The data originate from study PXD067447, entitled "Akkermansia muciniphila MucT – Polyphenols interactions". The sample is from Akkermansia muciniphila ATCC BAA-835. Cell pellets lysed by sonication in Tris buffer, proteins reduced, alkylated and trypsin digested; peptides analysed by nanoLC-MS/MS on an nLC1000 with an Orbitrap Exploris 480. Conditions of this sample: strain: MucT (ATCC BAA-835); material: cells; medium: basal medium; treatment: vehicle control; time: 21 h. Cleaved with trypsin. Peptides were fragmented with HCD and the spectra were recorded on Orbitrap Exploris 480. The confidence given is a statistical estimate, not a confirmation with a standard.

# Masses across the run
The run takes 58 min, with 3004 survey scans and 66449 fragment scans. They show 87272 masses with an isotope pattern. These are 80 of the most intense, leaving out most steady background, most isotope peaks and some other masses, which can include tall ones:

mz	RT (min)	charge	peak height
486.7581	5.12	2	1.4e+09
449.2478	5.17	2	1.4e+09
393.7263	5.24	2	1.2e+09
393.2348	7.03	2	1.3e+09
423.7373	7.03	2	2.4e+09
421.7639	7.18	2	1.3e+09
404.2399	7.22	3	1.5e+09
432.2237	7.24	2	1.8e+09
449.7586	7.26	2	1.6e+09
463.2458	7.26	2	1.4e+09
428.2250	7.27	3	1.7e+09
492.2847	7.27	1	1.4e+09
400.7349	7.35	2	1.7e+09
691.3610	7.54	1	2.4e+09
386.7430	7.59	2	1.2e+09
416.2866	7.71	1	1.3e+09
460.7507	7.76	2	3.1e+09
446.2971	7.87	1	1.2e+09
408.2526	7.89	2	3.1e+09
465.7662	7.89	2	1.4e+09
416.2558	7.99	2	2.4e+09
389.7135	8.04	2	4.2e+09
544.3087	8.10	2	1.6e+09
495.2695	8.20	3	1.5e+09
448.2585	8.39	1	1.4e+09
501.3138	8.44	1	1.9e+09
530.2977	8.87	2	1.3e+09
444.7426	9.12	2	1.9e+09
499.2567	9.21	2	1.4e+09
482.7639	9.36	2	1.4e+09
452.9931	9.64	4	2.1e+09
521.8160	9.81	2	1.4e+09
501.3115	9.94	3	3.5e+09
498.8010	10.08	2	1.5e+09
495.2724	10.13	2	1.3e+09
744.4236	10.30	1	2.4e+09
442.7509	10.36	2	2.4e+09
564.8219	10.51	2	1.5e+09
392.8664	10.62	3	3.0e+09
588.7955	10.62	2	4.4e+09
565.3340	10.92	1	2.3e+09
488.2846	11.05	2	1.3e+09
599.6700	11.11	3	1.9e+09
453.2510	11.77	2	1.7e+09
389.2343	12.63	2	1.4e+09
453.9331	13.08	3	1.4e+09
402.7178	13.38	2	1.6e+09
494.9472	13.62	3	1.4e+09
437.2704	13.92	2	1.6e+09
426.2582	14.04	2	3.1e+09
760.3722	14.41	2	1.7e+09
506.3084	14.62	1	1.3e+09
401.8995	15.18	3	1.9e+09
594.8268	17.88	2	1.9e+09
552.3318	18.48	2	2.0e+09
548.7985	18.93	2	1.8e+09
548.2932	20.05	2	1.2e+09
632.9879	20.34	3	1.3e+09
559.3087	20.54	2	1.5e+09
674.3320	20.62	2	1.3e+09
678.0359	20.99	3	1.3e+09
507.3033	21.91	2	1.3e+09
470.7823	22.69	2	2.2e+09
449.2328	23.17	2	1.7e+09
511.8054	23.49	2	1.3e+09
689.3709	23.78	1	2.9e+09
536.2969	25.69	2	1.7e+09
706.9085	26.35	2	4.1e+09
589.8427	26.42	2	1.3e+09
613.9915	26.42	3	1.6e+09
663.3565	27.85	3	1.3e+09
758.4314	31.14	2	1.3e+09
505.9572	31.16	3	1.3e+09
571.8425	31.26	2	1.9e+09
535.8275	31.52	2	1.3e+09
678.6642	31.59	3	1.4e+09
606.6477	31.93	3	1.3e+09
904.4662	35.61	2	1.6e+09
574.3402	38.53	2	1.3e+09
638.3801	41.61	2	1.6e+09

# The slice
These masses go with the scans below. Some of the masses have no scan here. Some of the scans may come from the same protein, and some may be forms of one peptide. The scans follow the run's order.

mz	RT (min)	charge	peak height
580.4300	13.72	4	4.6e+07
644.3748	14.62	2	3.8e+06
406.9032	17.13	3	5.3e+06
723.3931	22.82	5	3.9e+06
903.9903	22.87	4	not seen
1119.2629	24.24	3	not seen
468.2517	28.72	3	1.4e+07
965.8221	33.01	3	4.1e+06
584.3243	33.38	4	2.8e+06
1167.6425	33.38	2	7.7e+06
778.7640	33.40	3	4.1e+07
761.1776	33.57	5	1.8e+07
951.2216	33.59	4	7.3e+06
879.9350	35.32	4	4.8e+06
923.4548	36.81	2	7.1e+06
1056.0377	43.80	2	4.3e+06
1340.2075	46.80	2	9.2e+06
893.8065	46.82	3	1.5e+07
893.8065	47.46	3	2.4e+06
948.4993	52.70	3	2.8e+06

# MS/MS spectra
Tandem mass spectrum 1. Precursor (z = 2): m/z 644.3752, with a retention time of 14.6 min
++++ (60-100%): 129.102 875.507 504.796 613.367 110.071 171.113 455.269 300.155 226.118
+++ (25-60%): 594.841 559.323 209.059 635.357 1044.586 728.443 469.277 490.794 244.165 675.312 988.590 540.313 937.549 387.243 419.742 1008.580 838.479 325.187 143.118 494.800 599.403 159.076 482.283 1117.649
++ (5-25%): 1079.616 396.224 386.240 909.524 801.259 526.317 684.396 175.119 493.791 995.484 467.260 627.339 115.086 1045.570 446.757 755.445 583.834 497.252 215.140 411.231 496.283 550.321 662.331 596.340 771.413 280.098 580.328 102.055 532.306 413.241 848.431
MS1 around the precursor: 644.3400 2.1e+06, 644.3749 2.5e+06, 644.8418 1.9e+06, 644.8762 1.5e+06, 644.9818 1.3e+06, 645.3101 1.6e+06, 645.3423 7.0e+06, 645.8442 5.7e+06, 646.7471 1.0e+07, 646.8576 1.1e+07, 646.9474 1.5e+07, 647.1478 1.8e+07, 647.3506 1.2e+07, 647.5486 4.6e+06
Top candidate: VAELFEARKPK
Confidence in the match: 99%
Source protein: DNA-directed RNA polymerase subunit beta' (rpoC, B2UQY1)
Identified fragments: 102.055 imm(E), 129.102 y1-H2O, 143.118 a2, 171.113 b2, 244.165 y2, 300.155 b3, 413.241 b4, 494.800 y8^2, 550.321 y9-H2O^2, 559.323 y9^2, 594.841 y10^2, 599.403 y5, 728.443 y6, 875.507 y7, 988.590 y8, 1044.586 b9, 1117.649 y9
Probable co-eluting peptide: KNKELPQVAASC, 2+, precursor 644.34. Ions: 209.059 y2, 280.098 y3, 613.367 b5, 675.312 y7, 838.479 b7, 937.549 b8, 1008.580 b9, 1079.616 b10

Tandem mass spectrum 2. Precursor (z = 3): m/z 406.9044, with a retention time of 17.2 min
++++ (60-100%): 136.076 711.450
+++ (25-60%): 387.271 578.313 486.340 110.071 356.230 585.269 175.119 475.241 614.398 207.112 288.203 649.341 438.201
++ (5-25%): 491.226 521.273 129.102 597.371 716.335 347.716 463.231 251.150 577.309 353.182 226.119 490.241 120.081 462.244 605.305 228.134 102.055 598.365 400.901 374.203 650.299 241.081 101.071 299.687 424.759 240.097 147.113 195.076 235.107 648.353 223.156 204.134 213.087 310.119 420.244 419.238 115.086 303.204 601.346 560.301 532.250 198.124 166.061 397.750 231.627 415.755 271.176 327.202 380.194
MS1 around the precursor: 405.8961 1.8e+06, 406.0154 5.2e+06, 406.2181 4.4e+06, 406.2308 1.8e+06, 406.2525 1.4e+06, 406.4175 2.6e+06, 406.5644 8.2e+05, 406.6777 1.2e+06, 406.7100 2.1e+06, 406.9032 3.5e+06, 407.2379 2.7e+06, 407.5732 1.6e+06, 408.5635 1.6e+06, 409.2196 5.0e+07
Top candidate: QELHPQVVIR
Confidence in the match: 99%
Source protein: DNA-directed RNA polymerase subunit beta' (rpoC, B2UQY1)
Identified fragments: 101.071 a1, 102.055 imm(E), 110.071 imm(H), 175.119 y1, 198.124 internal PQ-CO, 223.156 internal LH-CO, 226.119 internal PQ, 228.134 internal QV, 240.097 b2-H2O, 241.081 b2-NH3, 251.150 internal LH, 271.176 y2-NH3, 288.203 y2, 327.202 internal QVV, 347.716 y6-NH3^2, 353.182 b3-H2O, 356.230 y6^2, 380.194 internal ELH, 387.271 y3, 400.901 parent-H2O^3, 424.759 y7^2, 462.244 internal HPQV, 486.340 y4, 490.241 b4-H2O, 491.226 b4-NH3, 577.309 a5, 597.371 y5-NH3, 605.305 b5, 614.398 y5, 711.450 y6, 716.335 b6-NH3

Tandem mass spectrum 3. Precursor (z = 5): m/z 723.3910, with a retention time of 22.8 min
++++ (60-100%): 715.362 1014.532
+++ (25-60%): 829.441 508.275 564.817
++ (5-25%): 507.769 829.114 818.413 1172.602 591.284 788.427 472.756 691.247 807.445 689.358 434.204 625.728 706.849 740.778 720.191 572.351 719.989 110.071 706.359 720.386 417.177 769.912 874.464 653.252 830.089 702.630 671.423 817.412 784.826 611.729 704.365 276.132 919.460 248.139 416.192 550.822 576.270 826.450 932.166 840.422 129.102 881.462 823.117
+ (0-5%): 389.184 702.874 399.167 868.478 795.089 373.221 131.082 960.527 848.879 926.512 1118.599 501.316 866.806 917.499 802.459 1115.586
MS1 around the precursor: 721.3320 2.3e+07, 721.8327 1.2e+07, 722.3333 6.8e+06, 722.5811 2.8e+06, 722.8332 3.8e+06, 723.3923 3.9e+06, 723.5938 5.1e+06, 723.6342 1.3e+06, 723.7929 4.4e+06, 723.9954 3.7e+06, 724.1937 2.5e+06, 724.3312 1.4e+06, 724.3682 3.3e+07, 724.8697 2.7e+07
Top candidate: TREVLAHHAIPAGANLTVKDGETISAGTMVAKTPR
Confidence in the match: 90%
Source protein: DNA-directed RNA polymerase subunit beta' (rpoC, B2UQY1)
Identified fragments: 110.071 imm(H), 373.221 y3, 389.184 internal GTMV, 472.756 b8^2, 501.316 y4, 507.769 y10-NH3^2, 508.275 b9^2, 564.817 b10^2, 572.351 y5, 671.423 y6, 719.989 parent-NH3^5, 720.191 parent-NH3^5 iso1, 720.386 parent-NH3^5 iso2, 769.912 b15^2, 802.459 y7, 807.445 b7, 817.412 y16^2, 826.450 b16^2, 829.114 y25^3, 829.441 y25^3 iso1, 866.806 y26^3, 881.462 y17^2, 917.499 b18-H2O^2, 926.512 b18^2, 960.527 y9, 1014.532 b30^3, 1118.599 y11
Probable co-eluting peptide: QFGTPVNISGQGSR, 2+, precursor 724.37. Ions: 276.132 b2, 434.204 b4, 591.284 y6, 704.365 y7, 818.413 y8, 1115.586 y11, 1172.602 y12

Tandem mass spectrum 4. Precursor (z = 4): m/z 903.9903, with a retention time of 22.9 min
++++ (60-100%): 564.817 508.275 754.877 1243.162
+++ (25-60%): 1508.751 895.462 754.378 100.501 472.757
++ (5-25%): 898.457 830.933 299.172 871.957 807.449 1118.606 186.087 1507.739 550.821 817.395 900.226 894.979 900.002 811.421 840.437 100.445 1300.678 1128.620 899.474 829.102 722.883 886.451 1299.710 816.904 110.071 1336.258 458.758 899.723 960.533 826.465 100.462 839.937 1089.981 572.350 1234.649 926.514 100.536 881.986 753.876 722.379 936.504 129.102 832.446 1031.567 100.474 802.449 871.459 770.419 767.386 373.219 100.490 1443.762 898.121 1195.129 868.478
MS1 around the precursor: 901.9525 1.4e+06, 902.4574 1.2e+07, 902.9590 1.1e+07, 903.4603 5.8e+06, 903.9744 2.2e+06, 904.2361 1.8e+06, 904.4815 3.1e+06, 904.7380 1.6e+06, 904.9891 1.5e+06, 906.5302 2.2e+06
The same neutral mass as scan 3, in a different charge state and at about the same time. Shared peaks include that scan's b16^2, b18^2, y3, y5, y7, y9, y11 and y25^3.
Top candidate: TREVLAHHAIPAGANLTVKDGETISAGTMVAKTPR
Confidence in the match: 90%
Source protein: DNA-directed RNA polymerase subunit beta' (rpoC, B2UQY1)
Identified fragments: 110.071 imm(H), 186.087 internal AN, 299.172 internal ANL, 373.219 y3, 472.757 b8^2, 508.275 b9^2, 564.817 b10^2, 572.350 y5, 722.379 y14-H2O^2, 722.883 y14-NH3^2, 802.449 y7, 807.449 b7, 826.465 b16^2, 829.102 y25^3, 832.446 b24^3, 868.478 b17-NH3^2, 899.474 parent-H2O^4, 899.723 parent-NH3^4, 926.514 b18^2, 960.533 y9, 1031.567 y10, 1118.606 y11, 1128.620 b10, 1234.649 y25-NH3^2, 1243.162 y25^2, 1299.710 y26^2, 1443.762 y14-H2O

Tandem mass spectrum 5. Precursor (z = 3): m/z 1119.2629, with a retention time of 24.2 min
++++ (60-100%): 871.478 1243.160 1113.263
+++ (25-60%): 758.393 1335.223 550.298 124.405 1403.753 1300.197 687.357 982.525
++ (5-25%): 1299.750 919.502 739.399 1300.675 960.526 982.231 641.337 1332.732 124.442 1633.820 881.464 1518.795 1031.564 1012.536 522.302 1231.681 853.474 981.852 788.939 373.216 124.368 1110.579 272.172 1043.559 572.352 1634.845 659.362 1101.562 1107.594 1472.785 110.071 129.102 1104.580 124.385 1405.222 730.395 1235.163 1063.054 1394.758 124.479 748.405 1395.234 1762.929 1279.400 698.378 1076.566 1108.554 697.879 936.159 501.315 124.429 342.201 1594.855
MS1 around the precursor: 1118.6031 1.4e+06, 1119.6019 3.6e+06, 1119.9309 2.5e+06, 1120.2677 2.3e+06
Relative to scan 3, the neutral mass is about 257.15 Da lighter. Shared peaks include scan 3's y3, y4, y5, y9 and y17^2. Moved by the same mass, divided by the ion's charge: scan 3's b7 to 550.298 (b5 here), b15^2 to 641.337 (b13^2 here), b16^2 to 697.879 (b14^2 here).
Top candidate: EVLAHHAIPAGANLTVKDGETISAGTMVAKTPR
Confidence in the match: 99%
Source protein: DNA-directed RNA polymerase subunit beta' (rpoC, B2UQY1)
Identified fragments: 110.071 imm(H), 272.172 y2, 342.201 b3, 373.216 y3, 501.315 y4, 522.302 a5, 550.298 b5, 572.352 y5, 641.337 b13^2, 659.362 a6, 687.357 b6, 697.879 b14^2, 698.378 b14^2 iso1, 730.395 a7, 739.399 b15-H2O^2, 748.405 b15^2, 758.393 b7, 788.939 b16-H2O^2, 853.474 b8-H2O, 871.478 b8, 881.464 y17^2, 919.502 b18^2, 960.526 y9, 1012.536 b20^2, 1031.564 y10, 1063.054 b21^2, 1101.562 y11-NH3, 1110.579 b22-H2O^2, 1113.263 parent-H2O^3, 1231.681 y12, 1243.160 y25^2, 1332.732 y13, 1335.223 y27^2, 1394.758 b14, 1395.234 y28-NH3^2, 1403.753 y28^2, 1518.795 y15, 1594.855 b16, 1633.820 y16

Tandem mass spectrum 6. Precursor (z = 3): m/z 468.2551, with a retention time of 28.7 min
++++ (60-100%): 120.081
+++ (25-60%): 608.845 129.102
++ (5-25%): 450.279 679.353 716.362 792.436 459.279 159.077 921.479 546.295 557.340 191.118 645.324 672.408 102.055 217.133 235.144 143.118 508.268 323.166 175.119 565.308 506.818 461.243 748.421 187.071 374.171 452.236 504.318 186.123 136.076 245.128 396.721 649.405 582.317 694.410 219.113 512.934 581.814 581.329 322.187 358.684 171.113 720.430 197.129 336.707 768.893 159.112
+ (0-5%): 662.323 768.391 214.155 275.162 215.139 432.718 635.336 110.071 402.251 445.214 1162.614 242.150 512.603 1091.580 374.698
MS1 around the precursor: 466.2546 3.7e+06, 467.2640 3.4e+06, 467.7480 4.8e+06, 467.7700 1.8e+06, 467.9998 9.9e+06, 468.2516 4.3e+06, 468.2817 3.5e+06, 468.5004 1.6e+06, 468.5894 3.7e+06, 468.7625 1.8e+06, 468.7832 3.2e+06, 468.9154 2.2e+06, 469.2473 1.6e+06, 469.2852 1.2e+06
Top candidate: DACTIARVEGIVR
Confidence in the match: 99%
Source protein: DNA-directed RNA polymerase subunit beta' (rpoC, B2UQY1)
Identified fragments: 102.055 imm(E), 159.077 a2, 175.119 y1, 187.071 b2, 336.707 y6^2, 450.279 y8^2, 506.818 y9^2, 557.340 y10^2, 608.845 y11^2, 672.408 y6
Probable co-eluting peptide: FGKPFEAGLELNDKFR, 4+, precursor 467.75. Ions: 322.187 y2, 565.308 y4, 679.353 y5, 792.436 y6, 921.479 y7, 1091.580 y9

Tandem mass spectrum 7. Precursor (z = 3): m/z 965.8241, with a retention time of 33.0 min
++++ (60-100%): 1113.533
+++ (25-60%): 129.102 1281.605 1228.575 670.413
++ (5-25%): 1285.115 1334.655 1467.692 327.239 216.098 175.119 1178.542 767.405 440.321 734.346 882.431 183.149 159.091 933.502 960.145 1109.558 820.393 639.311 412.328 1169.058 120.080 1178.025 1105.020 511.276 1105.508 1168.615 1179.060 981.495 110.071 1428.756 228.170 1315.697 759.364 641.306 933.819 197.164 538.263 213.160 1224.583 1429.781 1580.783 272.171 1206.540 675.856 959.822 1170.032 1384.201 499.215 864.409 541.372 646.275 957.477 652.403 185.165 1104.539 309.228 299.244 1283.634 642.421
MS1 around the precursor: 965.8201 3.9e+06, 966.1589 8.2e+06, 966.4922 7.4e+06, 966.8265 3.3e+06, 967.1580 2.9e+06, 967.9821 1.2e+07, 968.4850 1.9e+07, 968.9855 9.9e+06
Top candidate: KVVITEPGNTEFLWGDQVDKTTFDR
Confidence in the match: 99%
Source protein: DNA-directed RNA polymerase subunit beta' (rpoC, B2UQY1)
Identified fragments: 120.080 imm(F), 159.091 imm(W), 175.119 y1, 185.165 internal VI-CO, 213.160 internal VI, 216.098 internal NT, 228.170 b2, 299.244 a3, 309.228 b3-H2O, 327.239 b3, 412.328 a4, 440.321 b4, 499.215 internal PGNTE, 538.263 y4, 541.372 b5, 639.311 y5, 641.306 y11^2, 642.421 a6, 652.403 b6-H2O, 670.413 b6, 734.346 y12^2, 767.405 y6, 864.409 y14^2, 882.431 y7, 959.822 parent-H2O^3, 960.145 parent-NH3^3, 981.495 y8, 1104.539 y19-H2O^2, 1105.020 y19-NH3^2, 1109.558 y9, 1113.533 y19^2, 1168.615 b11, 1169.058 y20-H2O^2, 1224.583 y10, 1228.575 y21^2, 1281.605 y11, 1285.115 y22^2, 1315.697 b12, 1334.655 y23^2, 1384.201 y24^2, 1428.756 b13, 1467.692 y12, 1580.783 y13

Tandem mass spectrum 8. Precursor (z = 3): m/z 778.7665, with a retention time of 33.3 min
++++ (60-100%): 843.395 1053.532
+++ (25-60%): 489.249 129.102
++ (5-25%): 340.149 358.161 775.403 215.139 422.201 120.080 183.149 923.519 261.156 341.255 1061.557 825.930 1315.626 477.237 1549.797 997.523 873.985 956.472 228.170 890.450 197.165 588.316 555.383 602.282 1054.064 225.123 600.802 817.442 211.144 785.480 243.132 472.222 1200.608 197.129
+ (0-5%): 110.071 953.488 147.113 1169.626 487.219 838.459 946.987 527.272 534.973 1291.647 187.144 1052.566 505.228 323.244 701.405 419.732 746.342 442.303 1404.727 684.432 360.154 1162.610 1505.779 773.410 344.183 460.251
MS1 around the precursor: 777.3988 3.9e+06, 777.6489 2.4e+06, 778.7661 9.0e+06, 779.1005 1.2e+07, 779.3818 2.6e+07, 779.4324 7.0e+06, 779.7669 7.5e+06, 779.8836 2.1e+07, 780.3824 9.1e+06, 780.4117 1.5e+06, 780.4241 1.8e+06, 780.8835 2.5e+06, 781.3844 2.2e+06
Top candidate: KVITIETPTGELVDHLVPMNK
Confidence in the match: 99%
Source protein: DNA-directed RNA polymerase subunit beta' (rpoC, B2UQY1)
Identified fragments: 110.071 imm(H), 129.102 y1-H2O, 147.113 y1, 211.144 b2-NH3, 228.170 b2, 261.156 y2, 323.244 b3-H2O, 341.255 b3, 344.183 internal TIE, 419.732 y7^2, 442.303 b4, 472.222 y4-NH3, 489.249 y4, 555.383 b5, 588.316 y5, 684.432 b6, 701.405 y6, 775.403 y14^2, 785.480 b7, 817.442 b15^2, 825.930 y15^2, 838.459 y7, 873.985 b16^2, 890.450 y16^2, 923.519 b17^2, 946.987 y17^2, 953.488 y8, 997.523 y18^2, 1052.566 y9, 1054.064 y19^2, 1169.626 b11, 1549.797 y14

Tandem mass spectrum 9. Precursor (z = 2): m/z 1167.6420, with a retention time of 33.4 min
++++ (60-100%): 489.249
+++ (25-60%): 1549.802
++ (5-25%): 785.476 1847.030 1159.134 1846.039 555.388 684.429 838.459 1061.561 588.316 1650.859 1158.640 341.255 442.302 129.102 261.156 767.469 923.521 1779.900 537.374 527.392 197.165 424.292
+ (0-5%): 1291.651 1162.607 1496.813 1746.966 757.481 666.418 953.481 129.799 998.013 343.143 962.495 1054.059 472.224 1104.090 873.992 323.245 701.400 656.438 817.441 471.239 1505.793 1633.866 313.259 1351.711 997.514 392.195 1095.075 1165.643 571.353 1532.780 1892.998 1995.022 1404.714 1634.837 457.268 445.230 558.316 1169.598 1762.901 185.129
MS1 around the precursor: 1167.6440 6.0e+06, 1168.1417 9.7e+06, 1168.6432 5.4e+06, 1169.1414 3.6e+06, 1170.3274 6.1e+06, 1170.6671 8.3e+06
The same neutral mass as scan 8, in a different charge state and at about the same time. Shared peaks include that scan's y4, y5, y6, y7, y8, y14, y18^2 and y19^2.
Top candidate: KVITIETPTGELVDHLVPMNK
Confidence in the match: 99%
Source protein: DNA-directed RNA polymerase subunit beta' (rpoC, B2UQY1)
Identified fragments: 129.102 y1-H2O, 261.156 y2, 313.259 a3, 323.245 b3-H2O, 341.255 b3, 343.143 internal PMN, 392.195 y3, 424.292 b4-H2O, 442.302 b4, 445.230 internal TIET, 457.268 internal ITIE, 471.239 y4-H2O, 472.224 y4-NH3, 489.249 y4, 527.392 a5, 537.374 b5-H2O, 555.388 b5, 588.316 y5, 656.438 a6, 666.418 b6-H2O, 684.429 b6, 701.400 y6, 757.481 a7, 767.469 b7-H2O, 785.476 b7, 817.441 b15^2, 838.459 y7, 873.992 b16^2, 923.521 b17^2, 953.481 y8, 997.514 y18^2, 998.013 y18^2 iso1, 1054.059 y19^2, 1095.075 y20-NH3^2, 1158.640 parent-H2O^2, 1159.134 parent-NH3^2, 1165.643 y10, 1351.711 y12, 1496.813 b14, 1532.780 y14-NH3, 1549.802 y14, 1633.866 b15, 1650.859 y15, 1746.966 b16, 1779.900 y16, 1846.039 b17, 1847.030 b17 iso1, 1892.998 y17

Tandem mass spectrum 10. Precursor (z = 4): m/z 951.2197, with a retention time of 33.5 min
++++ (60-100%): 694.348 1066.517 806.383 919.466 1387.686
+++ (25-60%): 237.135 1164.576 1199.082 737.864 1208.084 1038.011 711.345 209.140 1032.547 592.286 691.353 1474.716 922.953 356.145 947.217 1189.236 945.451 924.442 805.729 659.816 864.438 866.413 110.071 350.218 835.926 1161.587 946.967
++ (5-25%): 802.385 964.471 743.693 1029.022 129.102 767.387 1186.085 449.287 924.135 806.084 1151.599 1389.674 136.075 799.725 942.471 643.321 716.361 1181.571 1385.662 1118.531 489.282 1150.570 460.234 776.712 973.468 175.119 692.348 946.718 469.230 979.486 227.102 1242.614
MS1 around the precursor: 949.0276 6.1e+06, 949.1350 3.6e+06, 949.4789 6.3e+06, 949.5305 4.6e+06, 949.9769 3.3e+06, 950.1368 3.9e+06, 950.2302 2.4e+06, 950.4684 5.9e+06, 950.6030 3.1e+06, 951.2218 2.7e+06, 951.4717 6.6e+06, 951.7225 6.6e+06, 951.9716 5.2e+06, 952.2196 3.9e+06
Top candidate: HVIVHEDDHVHLGDQLTEGPVSPEEILDVCGKER
Confidence in the match: 99%
Source protein: DNA-directed RNA polymerase subunit beta' (rpoC, B2UQY1)
Identified fragments: 110.071 imm(H), 175.119 y1, 209.140 a2, 227.102 internal PE, 237.135 b2, 350.218 b3, 356.145 internal PEE, 449.287 b4, 460.234 y8^2, 469.230 internal PEEI, 489.282 y4, 592.286 y5, 659.816 b11^2, 691.353 y6, 692.348 b18^3, 694.348 y12^2, 711.345 b19^3, 716.361 b12^2, 737.864 y13^2, 743.693 b20^3, 776.712 b21^3, 802.385 b14^2, 805.729 b22^3, 806.383 y7, 835.926 y15^2, 864.438 y16^2, 866.413 b15^2, 919.466 y8, 922.953 b16^2, 945.451 b8, 946.718 parent-H2O^4, 946.967 parent-NH3^4, 947.217 parent-NH3^4 iso1, 964.471 b17-H2O^2, 973.468 b17^2, 979.486 y18^2, 1032.547 y9, 1038.011 b18^2, 1066.517 b19^2, 1118.531 y30^3, 1161.587 y10, 1164.576 b21^2, 1181.571 b10, 1186.085 y22^2, 1189.236 y32^3, 1199.082 b22-H2O^2, 1208.084 b22^2, 1242.614 y23^2, 1385.662 b25^2, 1387.686 y12, 1474.716 y13

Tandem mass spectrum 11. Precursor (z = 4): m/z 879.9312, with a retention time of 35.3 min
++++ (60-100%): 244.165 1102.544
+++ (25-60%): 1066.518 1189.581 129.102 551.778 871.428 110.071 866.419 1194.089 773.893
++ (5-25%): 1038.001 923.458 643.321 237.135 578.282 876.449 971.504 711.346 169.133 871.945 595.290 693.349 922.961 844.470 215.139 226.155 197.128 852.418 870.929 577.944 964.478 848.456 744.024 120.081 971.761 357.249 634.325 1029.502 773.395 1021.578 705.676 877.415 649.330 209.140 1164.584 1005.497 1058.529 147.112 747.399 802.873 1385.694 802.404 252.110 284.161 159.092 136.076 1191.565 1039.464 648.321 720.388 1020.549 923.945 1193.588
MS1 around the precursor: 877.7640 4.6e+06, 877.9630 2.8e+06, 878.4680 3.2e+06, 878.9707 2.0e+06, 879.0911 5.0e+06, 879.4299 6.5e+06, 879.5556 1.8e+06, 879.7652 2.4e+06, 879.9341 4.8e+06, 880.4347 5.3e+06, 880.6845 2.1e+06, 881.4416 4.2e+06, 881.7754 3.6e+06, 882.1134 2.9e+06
Relative to scan 10, the neutral mass is about 285.15 Da lighter. Recurring here: scan 10's b2, b15^2, b16^2, b18^2, b19^2, b19^3 and b21^2. Shifted by that mass, divided by the ion's charge: that scan's y8 to 634.325 (y6 here), y9 to 747.399 (y7 here), y10 to 876.449 (y8 here), y12 to 1102.544 (y10 here), y12^2 to 551.778 (y10^2 here).
Top candidate: HVIVHEDDHVHLGDQLTEGPVSPEEILDVCGK
Confidence in the match: 90%
Source protein: DNA-directed RNA polymerase subunit beta' (rpoC, B2UQY1)
Identified fragments: 110.071 imm(H), 129.102 y1-H2O, 147.112 y1, 169.133 internal PV-CO, 197.128 internal PV, 209.140 a2, 215.139 internal LT, 237.135 b2, 284.161 internal PVS, 551.778 y10^2, 577.944 b15^3, 578.282 b15^3 iso1, 595.290 y11^2, 634.325 y6, 649.330 b17^3, 693.349 y13^2, 711.346 b19^3, 747.399 y7, 866.419 b15^2, 876.449 y8, 922.961 b16^2, 923.458 b16^2 iso1, 964.478 b17-H2O^2, 1005.497 y9, 1029.502 b18-NH3^2, 1038.001 b18^2, 1066.518 b19^2, 1102.544 y10, 1164.584 b21^2, 1189.581 y11, 1385.694 y13

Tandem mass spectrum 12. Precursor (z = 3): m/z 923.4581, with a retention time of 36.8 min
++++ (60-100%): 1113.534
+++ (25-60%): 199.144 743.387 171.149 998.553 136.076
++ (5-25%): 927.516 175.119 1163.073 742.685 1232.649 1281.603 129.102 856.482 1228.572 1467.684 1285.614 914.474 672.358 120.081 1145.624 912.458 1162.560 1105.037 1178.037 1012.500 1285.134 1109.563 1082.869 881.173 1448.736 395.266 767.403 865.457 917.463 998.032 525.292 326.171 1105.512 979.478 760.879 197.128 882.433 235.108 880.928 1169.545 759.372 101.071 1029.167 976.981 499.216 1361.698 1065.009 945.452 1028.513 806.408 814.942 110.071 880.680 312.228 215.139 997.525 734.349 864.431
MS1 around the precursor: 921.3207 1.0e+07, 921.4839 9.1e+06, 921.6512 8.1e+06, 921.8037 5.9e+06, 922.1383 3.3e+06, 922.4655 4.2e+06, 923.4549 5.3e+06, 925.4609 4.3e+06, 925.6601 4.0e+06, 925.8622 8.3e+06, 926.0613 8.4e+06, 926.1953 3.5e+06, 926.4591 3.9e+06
Top candidate: VVITEPGNTEFLWGDQVDKTTFDR selected as M+1
Confidence in the match: 99%
Source protein: DNA-directed RNA polymerase subunit beta' (rpoC, B2UQY1)
Identified fragments: 101.071 imm(Q), 120.081 imm(F), 171.149 a2, 175.119 y1, 197.128 internal IT-H2O, 199.144 b2, 215.139 internal IT, 312.228 b3, 395.266 b4-H2O, 499.216 internal PGNTE, 734.349 y12^2, 767.403 y6, 864.431 y14^2, 882.433 y7, 917.463 parent-NH3^3, 979.478 y16^2, 1065.009 y18^2, 1109.563 y9, 1113.534 y19^2, 1169.545 y20-NH3^2, 1178.037 y20^2, 1228.572 y21^2, 1281.603 y11, 1285.134 y22^2, 1467.684 y12

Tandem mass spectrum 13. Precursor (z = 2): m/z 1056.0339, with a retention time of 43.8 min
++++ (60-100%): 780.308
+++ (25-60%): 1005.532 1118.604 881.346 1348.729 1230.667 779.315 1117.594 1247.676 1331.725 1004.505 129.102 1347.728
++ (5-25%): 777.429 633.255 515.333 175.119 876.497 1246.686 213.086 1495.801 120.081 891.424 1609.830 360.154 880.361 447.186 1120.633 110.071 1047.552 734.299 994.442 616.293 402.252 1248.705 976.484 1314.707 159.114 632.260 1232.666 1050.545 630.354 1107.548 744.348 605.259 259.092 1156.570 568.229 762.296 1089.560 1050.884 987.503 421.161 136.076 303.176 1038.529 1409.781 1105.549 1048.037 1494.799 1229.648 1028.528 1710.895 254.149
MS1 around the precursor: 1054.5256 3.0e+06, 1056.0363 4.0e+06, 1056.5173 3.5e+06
Top candidate: ISAETN[+0.9840]FTQIEVFDIVQR
Confidence in the match: 55%
Lower-ranked matches: ISAETNFTQ[+0.9840]IEVFDIVQR, 35%
Positional isomers that this scan does not fully resolve.
Source protein: Histone family protein DNA-binding protein (Amuc_0281, B2UMR7)
Identified fragments (top candidate): 120.081 imm(F), 175.119 y1, 254.149 b3-H2O, 303.176 y2, 402.252 y3, 515.333 y4, 630.354 y5, 777.429 y6, 876.497 y7, 1005.532 y8, 1118.604 y9, 1229.648 y10-NH3, 1246.686 y10, 1347.728 y11, 1494.799 y12, 1609.830 y13, 1710.895 y14

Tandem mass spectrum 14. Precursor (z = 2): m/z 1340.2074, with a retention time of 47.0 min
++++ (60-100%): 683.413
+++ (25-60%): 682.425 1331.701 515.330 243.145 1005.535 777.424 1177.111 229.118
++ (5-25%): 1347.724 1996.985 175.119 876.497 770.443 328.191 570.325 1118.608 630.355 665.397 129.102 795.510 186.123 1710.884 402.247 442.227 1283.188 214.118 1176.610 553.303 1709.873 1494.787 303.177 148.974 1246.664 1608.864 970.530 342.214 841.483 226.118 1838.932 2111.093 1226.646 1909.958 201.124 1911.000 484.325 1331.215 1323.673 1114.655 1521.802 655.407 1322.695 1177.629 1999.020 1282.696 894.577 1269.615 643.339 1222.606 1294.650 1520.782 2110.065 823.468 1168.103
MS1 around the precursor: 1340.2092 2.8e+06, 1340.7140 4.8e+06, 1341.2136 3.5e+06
Top candidate: DLVNKISAETNFTQIEVFDIVQR
Confidence in the match: 99%
Source protein: Histone family protein DNA-binding protein (Amuc_0281, B2UMR7)
Identified fragments: 175.119 y1, 186.123 internal VN-CO, 201.124 a2, 214.118 internal VN, 229.118 b2, 243.145 internal NK, 303.177 y2, 328.191 b3, 342.214 internal VNK, 402.247 y3, 442.227 b4, 515.330 y4, 553.303 b5-NH3, 570.325 b5, 630.355 y5, 665.397 b6-H2O, 683.413 b6, 770.443 b7, 777.424 y6, 823.468 b8-H2O, 841.483 b8, 876.497 y7, 970.530 b9, 1005.535 y8, 1118.608 y9, 1168.103 y20-NH3^2, 1176.610 y20^2, 1177.111 y20^2 iso1, 1246.664 y10, 1282.696 y22^2, 1283.188 y22^2 iso1, 1331.215 parent-H2O^2, 1331.701 parent-NH3^2, 1347.724 y11, 1494.787 y12, 1608.864 y13, 1709.873 y14, 1710.884 y14 iso1, 1838.932 y15, 1909.958 y16, 1996.985 y17, 2110.065 y18

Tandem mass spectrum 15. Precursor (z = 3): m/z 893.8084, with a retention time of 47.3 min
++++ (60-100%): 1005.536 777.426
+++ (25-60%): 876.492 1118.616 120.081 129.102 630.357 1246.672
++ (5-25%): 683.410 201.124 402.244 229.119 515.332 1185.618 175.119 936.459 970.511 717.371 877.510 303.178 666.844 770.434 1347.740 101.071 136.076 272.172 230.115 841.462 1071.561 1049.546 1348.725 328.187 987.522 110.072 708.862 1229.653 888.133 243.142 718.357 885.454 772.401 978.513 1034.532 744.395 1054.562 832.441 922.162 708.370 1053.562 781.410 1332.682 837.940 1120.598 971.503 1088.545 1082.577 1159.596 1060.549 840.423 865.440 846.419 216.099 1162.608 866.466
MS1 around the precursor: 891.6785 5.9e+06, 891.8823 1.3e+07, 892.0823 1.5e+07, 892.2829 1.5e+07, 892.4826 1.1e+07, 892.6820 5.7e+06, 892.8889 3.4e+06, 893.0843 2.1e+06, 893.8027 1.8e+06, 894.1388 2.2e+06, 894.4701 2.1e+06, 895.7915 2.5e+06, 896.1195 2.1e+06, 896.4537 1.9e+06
The same neutral mass as scan 14, in a different charge state and at about the same time. The peaks in common include scan 14's y4, y5, y6, y7, y8, y9, y10 and y11.
Top candidate: DLVNKISAETNFTQIEVFDIVQR
Confidence in the match: 99%
Source protein: Histone family protein DNA-binding protein (Amuc_0281, B2UMR7)
Identified fragments: 101.071 imm(Q), 120.081 imm(F), 175.119 y1, 201.124 a2, 216.099 internal TN, 229.119 b2, 230.115 internal TQ, 303.178 y2, 328.187 b3, 402.244 y3, 515.332 y4, 630.357 y5, 666.844 b12^2, 683.410 b6, 708.370 b13-H2O^2, 708.862 b13-NH3^2, 717.371 b13^2, 770.434 b7, 772.401 b14-H2O^2, 777.426 y6, 781.410 b14^2, 837.940 b15^2, 876.492 y7, 888.133 parent-NH3^3, 970.511 b9, 987.522 y8-H2O, 1005.536 y8, 1053.562 b10-H2O, 1054.562 b10-NH3, 1071.561 b10, 1118.616 y9, 1185.618 b11, 1229.653 y10-NH3, 1246.672 y10, 1332.682 b12, 1347.740 y11

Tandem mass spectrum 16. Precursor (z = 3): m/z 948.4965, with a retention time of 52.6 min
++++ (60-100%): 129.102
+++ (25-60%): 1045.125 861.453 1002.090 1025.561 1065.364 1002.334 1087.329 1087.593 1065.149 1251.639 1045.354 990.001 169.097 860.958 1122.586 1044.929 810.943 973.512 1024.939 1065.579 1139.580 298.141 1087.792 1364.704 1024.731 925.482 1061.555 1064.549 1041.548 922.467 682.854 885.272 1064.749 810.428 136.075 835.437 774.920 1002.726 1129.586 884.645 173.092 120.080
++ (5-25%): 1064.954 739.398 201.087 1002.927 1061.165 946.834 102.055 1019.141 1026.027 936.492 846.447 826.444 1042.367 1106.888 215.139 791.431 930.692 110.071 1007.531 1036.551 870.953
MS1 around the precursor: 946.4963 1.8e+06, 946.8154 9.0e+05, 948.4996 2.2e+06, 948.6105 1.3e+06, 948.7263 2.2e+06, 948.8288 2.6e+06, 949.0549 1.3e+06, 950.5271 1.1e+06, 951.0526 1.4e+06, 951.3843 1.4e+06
Top candidate: no peptide assigned

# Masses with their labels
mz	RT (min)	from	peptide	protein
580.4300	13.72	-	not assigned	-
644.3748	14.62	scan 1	VAELFEARKPK	rpoC
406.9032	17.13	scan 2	QELHPQVVIR	rpoC
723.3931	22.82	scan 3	TREVLAHHAIPAGANLTVKDGETISAGTMVAKTPR	rpoC
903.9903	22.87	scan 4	TREVLAHHAIPAGANLTVKDGETISAGTMVAKTPR	rpoC
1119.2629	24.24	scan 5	EVLAHHAIPAGANLTVKDGETISAGTMVAKTPR	rpoC
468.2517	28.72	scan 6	DACTIARVEGIVR	rpoC
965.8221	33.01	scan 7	KVVITEPGNTEFLWGDQVDKTTFDR	rpoC
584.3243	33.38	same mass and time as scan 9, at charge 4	KVITIETPTGELVDHLVPMNK	rpoC
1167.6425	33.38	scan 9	KVITIETPTGELVDHLVPMNK	rpoC
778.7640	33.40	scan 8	KVITIETPTGELVDHLVPMNK	rpoC
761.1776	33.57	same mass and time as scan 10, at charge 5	HVIVHEDDHVHLGDQLTEGPVSPEEILDVCGKER	rpoC
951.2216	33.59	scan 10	HVIVHEDDHVHLGDQLTEGPVSPEEILDVCGKER	rpoC
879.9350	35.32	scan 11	HVIVHEDDHVHLGDQLTEGPVSPEEILDVCGK	rpoC
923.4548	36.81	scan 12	VVITEPGNTEFLWGDQVDKTTFDR selected as M+1	rpoC
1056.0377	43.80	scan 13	ISAETN[+0.9840]FTQIEVFDIVQR (site uncertain)	Histone family protein DNA-binding protein (B2UMR7)
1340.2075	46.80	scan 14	DLVNKISAETNFTQIEVFDIVQR	Histone family protein DNA-binding protein (B2UMR7)
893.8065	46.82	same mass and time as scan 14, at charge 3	DLVNKISAETNFTQIEVFDIVQR	Histone family protein DNA-binding protein (B2UMR7)
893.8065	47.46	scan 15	DLVNKISAETNFTQIEVFDIVQR	Histone family protein DNA-binding protein (B2UMR7)
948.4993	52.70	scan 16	not assigned	-

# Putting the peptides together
- Scans 1, 2, 3, 4, 5, 6, 7, 8, 9, 10, 11 and 12: 10 peptides of DNA-directed RNA polymerase subunit beta' (rpoC, B2UQY1). These scans cover residues 1069-1078, 1082-1116, 1131-1154, 1165-1219 and 1254-1278 of its 1398 residues.
- Scans 13, 14 and 15: 2 peptides of Histone family protein DNA-binding protein (Amuc_0281, B2UMR7). These scans cover residues 9-31 of its 101 residues.